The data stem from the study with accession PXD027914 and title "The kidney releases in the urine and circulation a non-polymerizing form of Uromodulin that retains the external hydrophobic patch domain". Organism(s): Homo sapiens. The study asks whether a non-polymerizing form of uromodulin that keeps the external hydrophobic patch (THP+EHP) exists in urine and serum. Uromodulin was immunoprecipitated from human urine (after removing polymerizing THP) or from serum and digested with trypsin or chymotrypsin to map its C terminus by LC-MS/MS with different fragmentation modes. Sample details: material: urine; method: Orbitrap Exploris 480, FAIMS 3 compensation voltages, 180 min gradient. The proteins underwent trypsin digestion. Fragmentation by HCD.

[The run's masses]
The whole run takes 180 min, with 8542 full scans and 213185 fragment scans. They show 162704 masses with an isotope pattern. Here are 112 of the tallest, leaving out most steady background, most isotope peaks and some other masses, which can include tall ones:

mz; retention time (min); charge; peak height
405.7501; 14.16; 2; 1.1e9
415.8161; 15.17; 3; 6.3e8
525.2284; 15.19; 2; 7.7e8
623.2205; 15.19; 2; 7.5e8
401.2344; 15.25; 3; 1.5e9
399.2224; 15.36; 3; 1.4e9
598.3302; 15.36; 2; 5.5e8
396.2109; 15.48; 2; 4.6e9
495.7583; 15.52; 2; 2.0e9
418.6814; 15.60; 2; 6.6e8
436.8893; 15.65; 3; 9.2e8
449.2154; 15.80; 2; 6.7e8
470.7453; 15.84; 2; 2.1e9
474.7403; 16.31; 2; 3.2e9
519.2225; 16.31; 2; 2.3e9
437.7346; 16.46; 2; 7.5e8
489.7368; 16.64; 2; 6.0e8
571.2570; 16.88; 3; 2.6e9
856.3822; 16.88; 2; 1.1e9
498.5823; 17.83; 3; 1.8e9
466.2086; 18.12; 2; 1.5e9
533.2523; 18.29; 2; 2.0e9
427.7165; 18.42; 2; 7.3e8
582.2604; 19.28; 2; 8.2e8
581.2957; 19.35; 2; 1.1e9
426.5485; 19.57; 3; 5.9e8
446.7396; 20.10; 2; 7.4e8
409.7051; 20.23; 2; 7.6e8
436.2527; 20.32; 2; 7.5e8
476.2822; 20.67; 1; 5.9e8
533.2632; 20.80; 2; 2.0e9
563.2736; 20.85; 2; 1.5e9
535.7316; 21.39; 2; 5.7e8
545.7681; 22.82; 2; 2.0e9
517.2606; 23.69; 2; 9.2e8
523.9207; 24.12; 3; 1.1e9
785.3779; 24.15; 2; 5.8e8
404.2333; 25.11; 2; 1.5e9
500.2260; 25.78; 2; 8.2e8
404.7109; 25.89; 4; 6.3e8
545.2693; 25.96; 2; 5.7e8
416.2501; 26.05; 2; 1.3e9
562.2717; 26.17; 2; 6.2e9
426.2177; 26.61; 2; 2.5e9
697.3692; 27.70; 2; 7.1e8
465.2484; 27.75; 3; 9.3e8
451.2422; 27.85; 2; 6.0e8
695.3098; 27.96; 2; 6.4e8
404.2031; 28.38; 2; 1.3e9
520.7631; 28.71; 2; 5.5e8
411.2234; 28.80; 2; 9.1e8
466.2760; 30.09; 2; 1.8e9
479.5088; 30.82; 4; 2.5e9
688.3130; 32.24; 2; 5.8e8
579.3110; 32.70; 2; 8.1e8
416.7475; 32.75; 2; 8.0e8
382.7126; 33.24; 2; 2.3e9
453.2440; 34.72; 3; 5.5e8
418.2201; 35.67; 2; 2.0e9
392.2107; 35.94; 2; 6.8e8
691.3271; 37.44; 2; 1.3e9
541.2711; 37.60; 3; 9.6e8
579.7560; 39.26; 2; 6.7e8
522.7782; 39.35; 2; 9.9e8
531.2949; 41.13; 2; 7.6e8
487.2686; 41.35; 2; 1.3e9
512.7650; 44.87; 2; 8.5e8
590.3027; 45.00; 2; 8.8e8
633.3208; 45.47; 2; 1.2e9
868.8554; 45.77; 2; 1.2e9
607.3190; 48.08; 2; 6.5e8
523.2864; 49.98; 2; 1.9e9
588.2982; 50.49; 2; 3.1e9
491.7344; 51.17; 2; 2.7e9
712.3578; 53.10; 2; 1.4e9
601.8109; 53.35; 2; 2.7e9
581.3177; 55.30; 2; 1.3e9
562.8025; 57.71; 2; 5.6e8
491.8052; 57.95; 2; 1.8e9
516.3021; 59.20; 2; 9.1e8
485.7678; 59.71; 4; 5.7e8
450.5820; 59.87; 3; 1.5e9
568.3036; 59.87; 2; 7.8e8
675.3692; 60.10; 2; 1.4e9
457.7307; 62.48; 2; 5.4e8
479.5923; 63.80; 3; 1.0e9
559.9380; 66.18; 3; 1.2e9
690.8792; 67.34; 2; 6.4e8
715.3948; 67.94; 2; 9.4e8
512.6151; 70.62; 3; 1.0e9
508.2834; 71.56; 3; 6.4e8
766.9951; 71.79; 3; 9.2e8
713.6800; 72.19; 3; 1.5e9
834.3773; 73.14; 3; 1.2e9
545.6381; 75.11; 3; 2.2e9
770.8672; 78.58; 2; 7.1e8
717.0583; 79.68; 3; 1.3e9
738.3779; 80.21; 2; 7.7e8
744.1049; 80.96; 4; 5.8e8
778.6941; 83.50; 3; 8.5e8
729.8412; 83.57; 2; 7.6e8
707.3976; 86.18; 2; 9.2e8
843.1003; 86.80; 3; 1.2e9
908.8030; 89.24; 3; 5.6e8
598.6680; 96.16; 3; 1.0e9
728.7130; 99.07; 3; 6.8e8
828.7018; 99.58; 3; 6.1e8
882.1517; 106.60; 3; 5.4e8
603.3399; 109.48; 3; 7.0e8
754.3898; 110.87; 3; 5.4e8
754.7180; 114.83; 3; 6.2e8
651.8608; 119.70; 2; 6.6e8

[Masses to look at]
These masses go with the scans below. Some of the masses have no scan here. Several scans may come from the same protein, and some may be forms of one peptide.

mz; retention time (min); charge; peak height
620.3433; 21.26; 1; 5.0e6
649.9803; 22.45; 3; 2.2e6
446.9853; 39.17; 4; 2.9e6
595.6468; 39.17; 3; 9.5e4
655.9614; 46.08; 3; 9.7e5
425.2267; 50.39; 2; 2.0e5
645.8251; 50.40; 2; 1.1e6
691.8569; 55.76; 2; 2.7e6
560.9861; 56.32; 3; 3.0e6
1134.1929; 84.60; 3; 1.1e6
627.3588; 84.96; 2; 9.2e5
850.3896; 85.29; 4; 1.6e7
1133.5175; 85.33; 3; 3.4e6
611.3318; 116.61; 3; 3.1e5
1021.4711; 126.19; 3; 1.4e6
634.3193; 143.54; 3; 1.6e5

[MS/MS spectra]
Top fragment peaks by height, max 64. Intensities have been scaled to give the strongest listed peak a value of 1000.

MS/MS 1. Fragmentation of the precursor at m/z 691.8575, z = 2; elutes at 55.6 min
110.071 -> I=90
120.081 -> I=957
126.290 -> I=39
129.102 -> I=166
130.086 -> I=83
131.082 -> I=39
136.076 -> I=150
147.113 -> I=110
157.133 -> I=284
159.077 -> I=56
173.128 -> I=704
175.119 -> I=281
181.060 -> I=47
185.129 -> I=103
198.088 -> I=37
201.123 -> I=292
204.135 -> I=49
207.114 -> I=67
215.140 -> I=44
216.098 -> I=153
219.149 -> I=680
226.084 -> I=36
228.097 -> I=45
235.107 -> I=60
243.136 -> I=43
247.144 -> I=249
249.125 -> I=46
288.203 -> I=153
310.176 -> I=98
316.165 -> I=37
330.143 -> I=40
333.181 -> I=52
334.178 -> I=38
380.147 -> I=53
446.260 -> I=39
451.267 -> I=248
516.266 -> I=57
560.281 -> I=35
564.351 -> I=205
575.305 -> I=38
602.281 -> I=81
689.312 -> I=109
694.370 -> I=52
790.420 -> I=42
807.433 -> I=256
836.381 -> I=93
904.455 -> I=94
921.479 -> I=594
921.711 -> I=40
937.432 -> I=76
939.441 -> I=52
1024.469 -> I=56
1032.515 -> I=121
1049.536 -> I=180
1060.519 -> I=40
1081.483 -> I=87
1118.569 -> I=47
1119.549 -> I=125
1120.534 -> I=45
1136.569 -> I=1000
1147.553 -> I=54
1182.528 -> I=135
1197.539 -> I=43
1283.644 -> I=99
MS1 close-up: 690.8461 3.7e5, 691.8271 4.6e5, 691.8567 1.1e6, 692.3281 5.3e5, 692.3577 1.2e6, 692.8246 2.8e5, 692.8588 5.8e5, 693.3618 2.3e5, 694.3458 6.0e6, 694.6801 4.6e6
Peak identities: 175.119 [y(1) +R] | 288.203 [y(2) +L] | 451.267 [y(3) +Y] | 564.351 [y(4) +L] | 807.433 [y(6) +NE] | 921.479 [y(7) +N] | 1049.536 [y(8) +Q] | 1136.569 [y(9) +S] | 1283.644 [y(10) +F] | 247.144 [b(2) +VF] | 334.178 [b(3) +S] | 904.455 [y(7)-NH3] | 1032.515 [y(8)-NH3] | 516.266 [y(8)-H2O++] | 1118.569 [y(9)-H2O] | 1119.549 [y(9)-NH3] | 560.281 [y(9)-NH3++] | 316.165 [b(3)-H2O] | 219.149 [a(2)] | 198.088 [int. SQ-H2O] | 207.114 [int. FS-CO] | 215.140 [int. EL-CO] | 216.098 [int. SQ] | 235.107 [int. FS] | 243.136 [int. EL] | 330.143 [int. SQN] | 120.081 [F immonium] | 136.076 [Y immonium]
Candidate sequences:
#1 VFSQNNELYLR | high, 99%

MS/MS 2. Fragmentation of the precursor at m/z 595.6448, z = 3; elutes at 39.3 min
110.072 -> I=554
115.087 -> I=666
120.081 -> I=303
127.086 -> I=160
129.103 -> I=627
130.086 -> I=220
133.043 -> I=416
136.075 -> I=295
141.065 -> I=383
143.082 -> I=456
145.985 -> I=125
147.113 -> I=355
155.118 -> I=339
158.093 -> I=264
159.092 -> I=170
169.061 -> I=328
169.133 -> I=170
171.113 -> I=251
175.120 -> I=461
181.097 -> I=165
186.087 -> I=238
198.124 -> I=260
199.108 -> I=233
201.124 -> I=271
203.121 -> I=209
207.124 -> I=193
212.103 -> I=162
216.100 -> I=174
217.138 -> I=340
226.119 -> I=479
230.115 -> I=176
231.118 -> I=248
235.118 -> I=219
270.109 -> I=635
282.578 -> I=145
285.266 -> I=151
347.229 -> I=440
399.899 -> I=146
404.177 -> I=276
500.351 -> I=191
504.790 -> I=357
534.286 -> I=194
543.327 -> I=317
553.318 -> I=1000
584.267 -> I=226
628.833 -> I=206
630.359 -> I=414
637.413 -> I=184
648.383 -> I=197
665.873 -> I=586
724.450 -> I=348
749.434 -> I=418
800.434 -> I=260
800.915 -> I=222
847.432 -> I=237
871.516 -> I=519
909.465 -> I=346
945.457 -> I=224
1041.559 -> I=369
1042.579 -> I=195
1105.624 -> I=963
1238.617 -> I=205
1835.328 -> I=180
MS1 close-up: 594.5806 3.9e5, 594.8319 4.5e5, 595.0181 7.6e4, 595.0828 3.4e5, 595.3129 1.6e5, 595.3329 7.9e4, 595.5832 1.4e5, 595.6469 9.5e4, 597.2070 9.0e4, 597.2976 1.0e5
Peak identities: 175.120 [y(1) +R] | 500.351 [y(4) +VIL] | 637.413 [y(5) +H] | 724.450 [y(6) +S] | 871.516 [y(7) +F] | 504.790 [y(8)++ +H] | 1105.624 [y(9) +P] | 553.318 [y(9)++] | 665.873 [y(11)++ +PQ] | 800.434 [y(14)++ +PGD] | 186.087 [b(2) +AN] | 169.061 [b(2)-NH3] | 158.093 [a(2)] | 270.109 [int. PGD] | 110.072 [H immonium] | 120.081 [F immonium]
Candidate sequences:
#1 ANPGDPQPHFSHVILR | high, 99%

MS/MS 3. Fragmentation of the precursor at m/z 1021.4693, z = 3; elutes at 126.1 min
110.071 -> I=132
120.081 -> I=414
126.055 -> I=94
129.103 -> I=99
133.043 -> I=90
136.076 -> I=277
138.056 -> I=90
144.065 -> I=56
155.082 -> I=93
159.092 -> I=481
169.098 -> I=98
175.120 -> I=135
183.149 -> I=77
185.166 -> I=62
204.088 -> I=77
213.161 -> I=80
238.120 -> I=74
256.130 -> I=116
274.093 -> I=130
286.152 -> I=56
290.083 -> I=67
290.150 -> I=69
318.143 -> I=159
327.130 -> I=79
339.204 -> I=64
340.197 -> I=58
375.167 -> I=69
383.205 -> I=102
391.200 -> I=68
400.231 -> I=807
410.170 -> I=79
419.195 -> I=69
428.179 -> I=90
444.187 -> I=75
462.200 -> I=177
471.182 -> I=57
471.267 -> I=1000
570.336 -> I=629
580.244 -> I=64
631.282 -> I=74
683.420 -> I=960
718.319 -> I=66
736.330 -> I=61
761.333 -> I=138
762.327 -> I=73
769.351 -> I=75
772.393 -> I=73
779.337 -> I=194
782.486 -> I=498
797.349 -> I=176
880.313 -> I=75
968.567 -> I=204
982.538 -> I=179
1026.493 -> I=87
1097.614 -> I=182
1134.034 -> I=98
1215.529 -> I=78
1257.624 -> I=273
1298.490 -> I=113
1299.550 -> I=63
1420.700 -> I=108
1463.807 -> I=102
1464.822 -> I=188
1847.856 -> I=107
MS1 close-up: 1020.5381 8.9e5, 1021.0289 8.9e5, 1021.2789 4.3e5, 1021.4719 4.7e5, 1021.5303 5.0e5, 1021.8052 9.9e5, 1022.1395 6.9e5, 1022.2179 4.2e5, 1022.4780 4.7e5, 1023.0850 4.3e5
Peak identities: 175.120 [y(1) +R] | 400.231 [y(4) +PAG] | 471.267 [y(5) +A] | 570.336 [y(6) +V] | 683.420 [y(7) +L] | 782.486 [y(8) +V] | 968.567 [y(9) +W] | 1097.614 [y(10) +E] | 1257.624 [y(11) +C(+57.02)] | 1420.700 [y(12) +Y] | 1847.856 [y(16)] | 797.349 [b(8)] | 1215.529 [b(12)] | 286.152 [y(3)-NH3] | 383.205 [y(4)-NH3] | 375.167 [b(4)-H2O] | 462.200 [b(5)-H2O] | 779.337 [b(8)-H2O] | 769.351 [a(8)] | 155.082 [int. PG] | 169.098 [int. AP] | 185.166 [int. VL-CO] | 213.161 [int. VL] | 238.120 [int. PGT-H2O] | 256.130 [int. PGT] | 290.083 [int. C(+57.02)E] | 318.143 [int. PGY] | 327.130 [int. PNN(+0.98)] | 339.204 [int. VAPA] | 419.195 [int. YPGT] | 428.179 [int. PNN(+0.98)T] | 120.081 [F immonium] | 133.043 [C(cam) immonium] | 136.076 [Y immonium] | 159.092 [W immonium]
Candidate sequences:
#1 GSFTSPGYPGTYPNN(+0.98)TYC(+57.02)EWVLVAPAGR | low, 45%
#2 GSFTSPGYPGTYPN(+0.98)NTYC(+57.02)EWVLVAPAGR | low, 40%

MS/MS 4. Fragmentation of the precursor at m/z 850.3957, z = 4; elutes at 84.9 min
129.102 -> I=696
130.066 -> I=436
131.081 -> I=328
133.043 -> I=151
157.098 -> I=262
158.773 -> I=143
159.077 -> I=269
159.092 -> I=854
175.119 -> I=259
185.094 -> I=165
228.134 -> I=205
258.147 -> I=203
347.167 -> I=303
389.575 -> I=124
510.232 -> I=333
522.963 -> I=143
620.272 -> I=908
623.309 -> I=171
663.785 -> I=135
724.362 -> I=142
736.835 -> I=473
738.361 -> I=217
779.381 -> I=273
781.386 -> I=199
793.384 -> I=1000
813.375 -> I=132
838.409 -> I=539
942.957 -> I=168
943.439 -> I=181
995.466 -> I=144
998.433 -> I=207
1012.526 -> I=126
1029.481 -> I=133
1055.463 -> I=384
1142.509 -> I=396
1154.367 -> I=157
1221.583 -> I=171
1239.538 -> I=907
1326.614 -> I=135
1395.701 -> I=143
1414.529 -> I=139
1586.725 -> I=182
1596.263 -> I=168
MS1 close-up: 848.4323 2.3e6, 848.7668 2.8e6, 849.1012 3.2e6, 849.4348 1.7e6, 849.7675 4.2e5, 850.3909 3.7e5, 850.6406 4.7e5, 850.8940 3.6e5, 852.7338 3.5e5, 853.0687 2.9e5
Peak identities: 175.119 [y(1) +R] | 347.167 [y(3) +GD] | 510.232 [y(4) +Y] | 623.309 [y(5) +L] | 724.362 [y(6) +T] | 781.386 [y(7) +G] | 838.409 [y(8) +G] | 998.433 [y(9) +C(+57.02)] | 1055.463 [y(10) +G] | 1142.509 [y(11) +S] | 1239.538 [y(12) +P] | 620.272 [y(12)++] | 663.785 [y(13)++ +S] | 736.835 [b(13)++] | 793.384 [b(14)++ +I] | 942.957 [b(16)++ +IW] | 1326.614 [b(12)-NH3] | 131.081 [int. GT-CO] | 157.098 [int. SP-CO] | 159.077 [int. GT] | 185.094 [int. SP] | 133.043 [C(cam) immonium] | 159.092 [W immonium]
Candidate sequences:
#1 FKSDSVTSDRGYEIIWTSSPSGC(+57.02)GGTLYGDR | high, 98%

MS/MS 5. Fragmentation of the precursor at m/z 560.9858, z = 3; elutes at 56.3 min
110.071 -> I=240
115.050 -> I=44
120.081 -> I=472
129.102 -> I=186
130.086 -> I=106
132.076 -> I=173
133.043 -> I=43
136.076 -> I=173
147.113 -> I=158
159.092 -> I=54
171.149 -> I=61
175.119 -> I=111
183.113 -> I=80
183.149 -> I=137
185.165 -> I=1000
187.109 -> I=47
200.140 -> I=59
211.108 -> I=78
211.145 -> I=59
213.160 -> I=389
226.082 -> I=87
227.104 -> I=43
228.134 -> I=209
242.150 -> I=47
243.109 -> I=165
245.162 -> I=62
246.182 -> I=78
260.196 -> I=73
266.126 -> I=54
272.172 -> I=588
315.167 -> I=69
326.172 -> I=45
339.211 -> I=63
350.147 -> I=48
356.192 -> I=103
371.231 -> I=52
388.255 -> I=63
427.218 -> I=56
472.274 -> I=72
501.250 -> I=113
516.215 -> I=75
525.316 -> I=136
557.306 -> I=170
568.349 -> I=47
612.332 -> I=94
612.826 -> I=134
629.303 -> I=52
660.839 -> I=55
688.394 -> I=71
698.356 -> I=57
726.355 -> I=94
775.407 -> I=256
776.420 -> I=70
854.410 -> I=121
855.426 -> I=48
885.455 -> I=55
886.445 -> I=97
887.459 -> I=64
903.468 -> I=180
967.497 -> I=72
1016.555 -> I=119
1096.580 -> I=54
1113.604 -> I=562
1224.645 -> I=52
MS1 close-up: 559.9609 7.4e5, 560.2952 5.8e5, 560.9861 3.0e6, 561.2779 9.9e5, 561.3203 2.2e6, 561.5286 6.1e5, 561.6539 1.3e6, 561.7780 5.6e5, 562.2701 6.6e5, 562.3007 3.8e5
Peak identities: 147.113 [y(1) +K] | 260.196 [y(2) +L] | 388.255 [y(3) +Q] | 525.316 [y(4) +H] | 775.407 [y(6) +SY] | 903.468 [y(7) +Q] | 1016.555 [y(8) +L] | 1113.604 [y(9) +P] | 557.306 [y(9)++] | 213.160 [b(2) +LV] | 568.349 [b(5) +LNQ] | 129.102 [y(1)-H2O] | 130.086 [y(1)-NH3] | 371.231 [y(3)-NH3] | 885.455 [y(7)-H2O] | 886.445 [y(7)-NH3] | 1096.580 [y(9)-NH3] | 1224.645 [y(10)-NH3] | 612.332 [y(10)-H2O++] | 612.826 [y(10)-NH3++] | 185.165 [a(2)] | 183.149 [int. PL-CO] | 200.140 [int. LN-CO] | 211.145 [int. PL] | 228.134 [int. LN] | 242.150 [int. LQ] | 243.109 [int. NQ] | 266.126 [int. HQ] | 356.192 [int. LNQ] | 726.355 [int. PLQSYH] | 110.071 [H immonium] | 136.076 [Y immonium]
Candidate sequences:
#1 LVLNQPLQSYHQLK | high, 99%

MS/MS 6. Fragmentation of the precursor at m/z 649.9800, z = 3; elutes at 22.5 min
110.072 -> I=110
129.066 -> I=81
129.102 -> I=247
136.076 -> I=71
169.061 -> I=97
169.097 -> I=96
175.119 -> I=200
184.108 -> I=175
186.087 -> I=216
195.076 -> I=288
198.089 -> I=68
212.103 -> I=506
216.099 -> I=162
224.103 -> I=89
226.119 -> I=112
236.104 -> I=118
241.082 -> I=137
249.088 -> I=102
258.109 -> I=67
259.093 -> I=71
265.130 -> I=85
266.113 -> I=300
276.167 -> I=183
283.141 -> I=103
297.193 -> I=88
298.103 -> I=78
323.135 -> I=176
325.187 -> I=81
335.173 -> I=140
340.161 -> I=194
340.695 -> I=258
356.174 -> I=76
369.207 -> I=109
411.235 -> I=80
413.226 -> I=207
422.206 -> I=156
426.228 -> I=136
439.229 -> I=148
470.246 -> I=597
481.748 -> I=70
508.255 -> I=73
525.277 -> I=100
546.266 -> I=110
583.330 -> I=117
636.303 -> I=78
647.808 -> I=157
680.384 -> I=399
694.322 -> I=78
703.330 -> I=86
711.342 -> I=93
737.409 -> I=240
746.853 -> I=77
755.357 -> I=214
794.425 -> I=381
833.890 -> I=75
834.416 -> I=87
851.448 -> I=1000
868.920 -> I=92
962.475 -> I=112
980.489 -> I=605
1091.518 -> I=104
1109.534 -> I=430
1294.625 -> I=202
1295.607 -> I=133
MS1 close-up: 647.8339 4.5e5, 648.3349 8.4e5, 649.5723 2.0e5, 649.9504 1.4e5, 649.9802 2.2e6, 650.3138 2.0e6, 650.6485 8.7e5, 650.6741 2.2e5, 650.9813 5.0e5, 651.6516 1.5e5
Peak identities: 175.119 [y(1) +R] | 276.167 [y(2) +T] | 413.226 [y(3) +H] | 470.246 [y(4) +G] | 583.330 [y(5) +L] | 680.384 [y(6) +P] | 340.695 [y(6)++] | 737.409 [y(7) +G] | 369.207 [y(7)++] | 794.425 [y(8) +G] | 851.448 [y(9) +G] | 426.228 [y(9)++] | 980.489 [y(10) +E] | 1109.534 [y(11) +E] | 647.808 [y(13)++ +GQ] | 755.357 [y(15)++ +SQ] | 868.920 [y(18)++ +AGV] | 212.103 [b(2) +NP] | 283.141 [b(3) +A] | 340.161 [b(4) +G] | 439.229 [b(5) +V] | 711.342 [b(8) +SQG] | 834.416 [y(9)-NH3] | 962.475 [y(10)-H2O] | 481.748 [y(10)-H2O++] | 1091.518 [y(11)-H2O] | 546.266 [y(11)-H2O++] | 703.330 [y(14)-NH3++] | 195.076 [b(2)-NH3] | 265.130 [b(3)-H2O] | 266.113 [b(3)-NH3] | 323.135 [b(4)-NH3] | 422.206 [b(5)-NH3] | 508.255 [b(6)-H2O] | 694.322 [b(8)-NH3] | 184.108 [a(2)] | 411.235 [a(5)] | 129.066 [int. AG] | 169.097 [int. PA] | 186.087 [int. QG] | 198.089 [int. SQ-H2O] | 216.099 [int. SQ] | 226.119 [int. PAG] | 241.082 [int. EE-H2O] | 258.109 [int. QE] | 259.093 [int. EE] | 325.187 [int. PAGV] | 110.072 [H immonium]
Candidate sequences:
#1 NPAGVSQGQEEGGGPLGHTR | high, 99%

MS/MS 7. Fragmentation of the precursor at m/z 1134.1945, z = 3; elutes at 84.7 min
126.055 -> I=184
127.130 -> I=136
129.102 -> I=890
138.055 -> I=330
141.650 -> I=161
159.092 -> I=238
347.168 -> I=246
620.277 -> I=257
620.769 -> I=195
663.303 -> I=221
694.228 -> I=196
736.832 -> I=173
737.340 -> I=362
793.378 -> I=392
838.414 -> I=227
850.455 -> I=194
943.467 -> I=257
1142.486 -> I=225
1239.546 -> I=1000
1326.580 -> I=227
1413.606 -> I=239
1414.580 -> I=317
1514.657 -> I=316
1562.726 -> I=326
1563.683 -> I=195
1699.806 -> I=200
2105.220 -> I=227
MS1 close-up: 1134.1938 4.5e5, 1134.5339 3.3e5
Peak identities: 347.168 [y(3) +GDR] | 838.414 [y(8)] | 1142.486 [y(11) +SGC(+57.02)] | 1239.546 [y(12) +P] | 620.277 [y(12)++] | 1326.580 [y(13) +S] | 1413.606 [y(14) +S] | 1514.657 [y(15) +T] | 736.832 [b(13)++] | 793.378 [b(14)++ +I] | 663.303 [b(12)-H2O++] | 159.092 [W immonium] | 737.340 [b(13)++ isotope]
Candidate sequences:
#1 FKSDSVTSDRGYEIIWTSSPSGC(+57.02)GGTLYGDR as its M+2 isotope | fairly high, 90%

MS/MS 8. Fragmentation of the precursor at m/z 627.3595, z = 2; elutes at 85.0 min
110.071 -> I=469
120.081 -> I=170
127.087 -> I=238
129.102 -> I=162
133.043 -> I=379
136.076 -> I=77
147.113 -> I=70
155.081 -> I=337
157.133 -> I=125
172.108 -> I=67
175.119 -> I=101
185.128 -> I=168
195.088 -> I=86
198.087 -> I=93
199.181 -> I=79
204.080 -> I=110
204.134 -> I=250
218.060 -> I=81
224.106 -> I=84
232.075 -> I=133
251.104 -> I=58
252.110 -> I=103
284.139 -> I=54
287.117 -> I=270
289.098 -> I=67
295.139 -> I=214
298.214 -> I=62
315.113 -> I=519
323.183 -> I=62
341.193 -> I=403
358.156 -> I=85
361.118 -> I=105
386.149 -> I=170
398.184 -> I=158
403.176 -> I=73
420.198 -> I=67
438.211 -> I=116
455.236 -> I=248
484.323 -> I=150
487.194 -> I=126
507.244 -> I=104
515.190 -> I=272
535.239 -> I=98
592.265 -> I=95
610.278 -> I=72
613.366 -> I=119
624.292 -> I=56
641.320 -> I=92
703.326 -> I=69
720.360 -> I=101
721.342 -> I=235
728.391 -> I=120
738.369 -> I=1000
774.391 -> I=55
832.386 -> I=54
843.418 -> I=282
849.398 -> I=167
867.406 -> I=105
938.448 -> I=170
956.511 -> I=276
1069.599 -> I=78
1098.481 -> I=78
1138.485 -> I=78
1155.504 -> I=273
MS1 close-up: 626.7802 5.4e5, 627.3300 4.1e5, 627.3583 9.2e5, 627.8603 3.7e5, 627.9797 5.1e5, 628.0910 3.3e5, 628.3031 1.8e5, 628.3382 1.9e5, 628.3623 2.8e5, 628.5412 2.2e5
Peak identities: 175.119 [y(1) +R] | 484.323 [y(4) +PVI] | 613.366 [y(5) +E] | 728.391 [y(6) +D] | 843.418 [y(7) +D] | 956.511 [y(8) +L] | 1069.599 [y(9) +I] | 185.128 [b(2) +LA] | 298.214 [b(3) +I] | 157.133 [a(2)]
Candidate sequences:
#1 LAILDDEPVIR | fairly high, 90%

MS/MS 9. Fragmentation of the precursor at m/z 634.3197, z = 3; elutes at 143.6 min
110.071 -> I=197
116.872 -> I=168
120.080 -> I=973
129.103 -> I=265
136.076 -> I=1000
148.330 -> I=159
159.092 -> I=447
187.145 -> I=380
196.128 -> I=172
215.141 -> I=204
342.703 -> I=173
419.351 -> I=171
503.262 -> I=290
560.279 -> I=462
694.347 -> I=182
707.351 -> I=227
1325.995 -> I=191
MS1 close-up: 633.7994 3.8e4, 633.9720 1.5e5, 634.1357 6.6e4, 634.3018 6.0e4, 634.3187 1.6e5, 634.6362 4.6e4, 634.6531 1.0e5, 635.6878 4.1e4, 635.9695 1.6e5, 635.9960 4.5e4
Peak identities: 503.262 [y(5)] | 560.279 [y(6) +G] | 707.351 [y(7) +F] | 694.347 [y(13)++] | 215.141 [b(2) +TL] | 187.145 [a(2)] | 120.080 [F immonium] | 136.076 [Y immonium]
Candidate sequences:
#1 TLLADDLFAAYFGPGSSR | fairly high, 90%

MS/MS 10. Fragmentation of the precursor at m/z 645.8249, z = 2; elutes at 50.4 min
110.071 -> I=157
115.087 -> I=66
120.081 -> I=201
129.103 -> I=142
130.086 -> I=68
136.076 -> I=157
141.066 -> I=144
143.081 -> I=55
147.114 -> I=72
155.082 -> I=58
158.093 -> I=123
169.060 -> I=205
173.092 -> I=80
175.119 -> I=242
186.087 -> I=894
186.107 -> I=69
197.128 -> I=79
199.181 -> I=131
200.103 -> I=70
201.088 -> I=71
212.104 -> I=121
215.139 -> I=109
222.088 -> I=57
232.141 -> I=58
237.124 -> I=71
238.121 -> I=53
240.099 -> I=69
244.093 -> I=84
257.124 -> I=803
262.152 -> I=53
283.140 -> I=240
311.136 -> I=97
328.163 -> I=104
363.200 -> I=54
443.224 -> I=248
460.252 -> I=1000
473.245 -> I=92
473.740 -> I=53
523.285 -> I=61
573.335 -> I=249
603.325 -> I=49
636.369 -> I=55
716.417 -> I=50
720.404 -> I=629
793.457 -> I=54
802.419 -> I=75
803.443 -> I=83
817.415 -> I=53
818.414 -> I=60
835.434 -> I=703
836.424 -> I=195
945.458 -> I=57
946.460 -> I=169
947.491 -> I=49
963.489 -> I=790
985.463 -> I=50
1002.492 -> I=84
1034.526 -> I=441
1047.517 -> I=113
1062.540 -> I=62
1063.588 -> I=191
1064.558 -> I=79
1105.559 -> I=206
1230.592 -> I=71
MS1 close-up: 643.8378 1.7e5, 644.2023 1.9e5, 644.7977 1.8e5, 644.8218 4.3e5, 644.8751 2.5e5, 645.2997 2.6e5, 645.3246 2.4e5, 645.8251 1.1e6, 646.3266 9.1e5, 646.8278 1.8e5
Peak identities: 175.119 [y(1) +R] | 262.152 [y(2) +S] | 363.200 [y(3) +T] | 460.252 [y(4) +P] | 573.335 [y(5) +L] | 720.404 [y(6) +F] | 835.434 [y(7) +D] | 963.489 [y(8) +Q] | 1034.526 [y(9) +A] | 1105.559 [y(10) +A] | 186.087 [b(2) +AN] | 257.124 [b(3) +A] | 328.163 [b(4) +A] | 443.224 [y(4)-NH3] | 817.415 [y(7)-H2O] | 946.460 [y(8)-NH3] | 473.245 [y(8)-H2O++] | 473.740 [y(8)-NH3++] | 169.060 [b(2)-NH3] | 240.099 [b(3)-NH3] | 311.136 [b(4)-NH3] | 158.093 [a(2)] | 115.087 [int. AA-CO] | 143.081 [int. AA] | 200.103 [int. AQ] | 244.093 [int. QD] | 120.081 [F immonium]
Candidate sequences:
#1 ANAAQDFLPTSR | high, 99%

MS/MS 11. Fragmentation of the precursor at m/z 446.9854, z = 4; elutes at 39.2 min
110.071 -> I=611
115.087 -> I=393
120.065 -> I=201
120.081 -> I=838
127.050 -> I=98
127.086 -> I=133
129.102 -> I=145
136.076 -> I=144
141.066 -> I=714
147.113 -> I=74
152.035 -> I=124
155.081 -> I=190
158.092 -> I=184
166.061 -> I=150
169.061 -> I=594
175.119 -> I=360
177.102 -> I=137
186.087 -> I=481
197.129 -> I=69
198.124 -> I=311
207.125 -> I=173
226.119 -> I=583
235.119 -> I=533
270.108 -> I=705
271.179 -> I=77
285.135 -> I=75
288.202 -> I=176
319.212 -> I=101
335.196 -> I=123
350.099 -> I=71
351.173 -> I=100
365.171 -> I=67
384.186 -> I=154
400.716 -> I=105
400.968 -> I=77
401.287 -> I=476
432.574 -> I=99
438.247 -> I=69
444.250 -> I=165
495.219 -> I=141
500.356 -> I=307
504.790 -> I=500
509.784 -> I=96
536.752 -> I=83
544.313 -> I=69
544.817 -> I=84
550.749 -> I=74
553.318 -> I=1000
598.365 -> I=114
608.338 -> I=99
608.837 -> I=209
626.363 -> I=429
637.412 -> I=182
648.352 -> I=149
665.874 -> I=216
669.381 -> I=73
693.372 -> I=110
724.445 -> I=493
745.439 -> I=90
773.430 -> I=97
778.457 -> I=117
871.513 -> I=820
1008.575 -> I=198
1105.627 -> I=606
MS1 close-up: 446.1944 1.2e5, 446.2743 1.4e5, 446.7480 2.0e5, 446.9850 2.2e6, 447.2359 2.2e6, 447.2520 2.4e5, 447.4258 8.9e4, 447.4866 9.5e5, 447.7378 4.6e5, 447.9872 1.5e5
The same neutral mass as scan 2, at another charge and at about the same time. The peaks in common include that scan's y(4), y(5), y(6), y(7), y(8)++, y(9), y(9)++ and y(11)++.
Peak identities: 175.119 [y(1) +R] | 288.202 [y(2) +L] | 401.287 [y(3) +I] | 500.356 [y(4) +V] | 637.412 [y(5) +H] | 319.212 [y(5)++] | 724.445 [y(6) +S] | 871.513 [y(7) +F] | 1008.575 [y(8) +H] | 504.790 [y(8)++] | 1105.627 [y(9) +P] | 553.318 [y(9)++] | 665.874 [y(11)++ +PQ] | 444.250 [y(11)+++] | 400.716 [y(14)++++ +PGD] | 186.087 [b(2) +AN] | 271.179 [y(2)-NH3] | 544.313 [y(9)-H2O++] | 608.338 [y(10)-H2O++] | 608.837 [y(10)-NH3++] | 169.061 [b(2)-NH3] | 158.092 [a(2)] | 127.086 [int. PG-CO] | 155.081 [int. PG] | 198.124 [int. PQ-CO] | 207.125 [int. PH-CO] | 226.119 [int. PQ] | 235.119 [int. PH] | 270.108 [int. PGD] | 285.135 [int. HF] | 495.219 [int. PGDPQ] | 110.071 [H immonium] | 120.081 [F immonium] | 400.968 [y(14)++++ isotope] | 544.817 [y(9)-H2O++ isotope]
Candidate sequences:
#1 ANPGDPQPHFSHVILR | high, 99%

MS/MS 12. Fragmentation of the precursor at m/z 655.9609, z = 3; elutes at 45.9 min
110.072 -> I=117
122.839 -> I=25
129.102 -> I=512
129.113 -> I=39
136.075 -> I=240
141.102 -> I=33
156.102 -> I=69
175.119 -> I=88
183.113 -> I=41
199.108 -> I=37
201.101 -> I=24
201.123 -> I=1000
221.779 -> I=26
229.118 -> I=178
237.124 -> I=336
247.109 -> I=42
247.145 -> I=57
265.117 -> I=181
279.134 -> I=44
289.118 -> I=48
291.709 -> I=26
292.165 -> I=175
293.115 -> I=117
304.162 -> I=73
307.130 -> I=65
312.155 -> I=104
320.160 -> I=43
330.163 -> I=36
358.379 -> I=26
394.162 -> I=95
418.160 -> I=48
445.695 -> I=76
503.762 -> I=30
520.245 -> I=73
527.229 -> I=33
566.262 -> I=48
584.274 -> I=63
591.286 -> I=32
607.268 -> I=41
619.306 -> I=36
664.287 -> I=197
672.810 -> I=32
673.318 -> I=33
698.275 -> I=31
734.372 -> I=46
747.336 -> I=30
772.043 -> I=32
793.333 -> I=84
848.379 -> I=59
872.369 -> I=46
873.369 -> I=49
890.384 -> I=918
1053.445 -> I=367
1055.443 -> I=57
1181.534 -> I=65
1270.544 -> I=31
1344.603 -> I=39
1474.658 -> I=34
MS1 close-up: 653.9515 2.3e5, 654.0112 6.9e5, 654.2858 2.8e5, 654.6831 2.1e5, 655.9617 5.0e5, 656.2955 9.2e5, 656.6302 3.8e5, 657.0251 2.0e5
Peak identities: 175.119 [y(1) +R] | 304.162 [y(2) +E] | 520.245 [y(4) +SE] | 607.268 [y(5) +S] | 664.287 [y(6) +G] | 793.333 [y(7) +E] | 890.384 [y(8) +P] | 445.695 [y(8)++] | 1053.445 [y(9) +Y] | 527.229 [y(9)++] | 1181.534 [y(10) +K] | 1344.603 [y(11) +Y] | 672.810 [y(11)++] | 229.118 [b(2) +DI] | 330.163 [b(3) +T] | 872.369 [y(8)-H2O] | 873.369 [y(8)-NH3] | 312.155 [b(3)-H2O] | 201.123 [a(2)] | 237.124 [int. TY-CO] | 247.109 [int. TY-H2O] | 265.117 [int. TY] | 292.165 [int. YK] | 293.115 [int. YE] | 394.162 [int. TYE] | 584.274 [int. YEYK] | 129.113 [R immonium] | 136.075 [Y immonium]
Candidate sequences:
#1 DITYEYKYPEGSSEER | high, 99%

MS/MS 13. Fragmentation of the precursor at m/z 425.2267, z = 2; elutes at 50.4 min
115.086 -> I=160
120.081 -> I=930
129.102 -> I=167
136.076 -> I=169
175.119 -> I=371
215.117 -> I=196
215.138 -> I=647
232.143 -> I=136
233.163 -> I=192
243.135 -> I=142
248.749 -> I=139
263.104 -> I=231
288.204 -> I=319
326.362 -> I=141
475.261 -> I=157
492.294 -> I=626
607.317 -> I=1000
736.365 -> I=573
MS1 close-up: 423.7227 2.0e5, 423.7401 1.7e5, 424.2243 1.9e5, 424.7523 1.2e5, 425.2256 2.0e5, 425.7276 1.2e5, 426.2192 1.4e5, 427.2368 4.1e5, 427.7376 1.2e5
Peak identities: 175.119 [y(1) +R] | 232.143 [y(2) +G] | 492.294 [y(4) +FL] | 607.317 [y(5) +D] | 736.365 [y(6) +E] | 243.135 [b(2) +LE] | 215.117 [y(2)-NH3] | 215.138 [a(2)] | 263.104 [int. DF] | 120.081 [F immonium]
Candidate sequences:
#1 LEDFLGR | high, 99%

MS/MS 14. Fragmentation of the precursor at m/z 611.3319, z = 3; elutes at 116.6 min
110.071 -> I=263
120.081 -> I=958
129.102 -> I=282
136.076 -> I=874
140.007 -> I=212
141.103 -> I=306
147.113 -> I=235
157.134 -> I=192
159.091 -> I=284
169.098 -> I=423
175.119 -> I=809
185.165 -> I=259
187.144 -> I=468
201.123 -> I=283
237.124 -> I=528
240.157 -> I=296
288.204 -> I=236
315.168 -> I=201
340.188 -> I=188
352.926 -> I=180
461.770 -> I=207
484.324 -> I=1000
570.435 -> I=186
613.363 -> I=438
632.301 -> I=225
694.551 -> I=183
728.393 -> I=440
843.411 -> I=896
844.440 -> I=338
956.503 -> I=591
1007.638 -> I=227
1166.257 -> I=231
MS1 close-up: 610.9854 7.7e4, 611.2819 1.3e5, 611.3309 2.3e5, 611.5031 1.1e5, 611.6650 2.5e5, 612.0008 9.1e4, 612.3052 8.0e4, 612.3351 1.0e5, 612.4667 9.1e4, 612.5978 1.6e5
Against scan 8, the neutral mass is about 578.27 Da heavier. Recurring here: that scan's y(1), y(4), y(5), y(6), y(7) and y(8).
Peak identities: 175.119 [y(1) +R] | 288.204 [y(2) +I] | 484.324 [y(4) +PV] | 613.363 [y(5) +E] | 728.393 [y(6) +D] | 843.411 [y(7) +D] | 956.503 [y(8) +L] | 237.124 [a(2)] | 201.123 [int. SL] | 315.168 [int. INS] | 136.076 [Y immonium]
Candidate sequences:
#1 TYINSLAILDDEPVIR | fairly high, 90%

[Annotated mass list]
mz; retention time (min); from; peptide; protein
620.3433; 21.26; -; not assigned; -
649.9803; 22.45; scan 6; NPAGVSQGQEEGGGPLGHTR; VWA7
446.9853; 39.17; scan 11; ANPGDPQPHFSHVILR; VWA7
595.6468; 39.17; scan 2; ANPGDPQPHFSHVILR; VWA7
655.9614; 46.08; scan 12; DITYEYKYPEGSSEER; TGM4
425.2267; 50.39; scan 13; LEDFLGR; VWA7
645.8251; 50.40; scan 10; ANAAQDFLPTSR; VWA7
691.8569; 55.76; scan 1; VFSQNNELYLR; CUBN
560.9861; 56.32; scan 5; LVLNQPLQSYHQLK; TGM4
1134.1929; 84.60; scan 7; FKSDSVTSDRGYEIIWTSSPSGC(+57.02)GGTLYGDR as its M+2 isotope; CUBN
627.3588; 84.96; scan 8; LAILDDEPVIR; TGM4
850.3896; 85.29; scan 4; FKSDSVTSDRGYEIIWTSSPSGC(+57.02)GGTLYGDR; CUBN
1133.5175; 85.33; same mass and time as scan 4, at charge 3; FKSDSVTSDRGYEIIWTSSPSGC(+57.02)GGTLYGDR; CUBN
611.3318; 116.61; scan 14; TYINSLAILDDEPVIR; TGM4
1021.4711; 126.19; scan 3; GSFTSPGYPGTYPNN(+0.98)TYC(+57.02)EWVLVAPAGR (uncertain); CUBN
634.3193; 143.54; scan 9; TLLADDLFAAYFGPGSSR; VWA7

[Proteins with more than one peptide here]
- Scans 1, 3, 4 and 7: 3 peptides of Cubilin (CUBN, O60494). These scans cover residues 3478-3547 of its 3623 residues.
- Scans 2, 6, 9, 10, 11 and 13: 5 peptides of von Willebrand factor A domain-containing protein 7 (VWA7, Q9Y334). These scans cover residues 74-98, 110-121, 543-562 and 644-659 of its 891 residues.
- Scans 5, 8, 12 and 14: 4 peptides of Protein-glutamine gamma-glutamyltransferase 4 (TGM4, P49221). These scans cover residues 46-59, 433-448 and 547-562 of its 684 residues.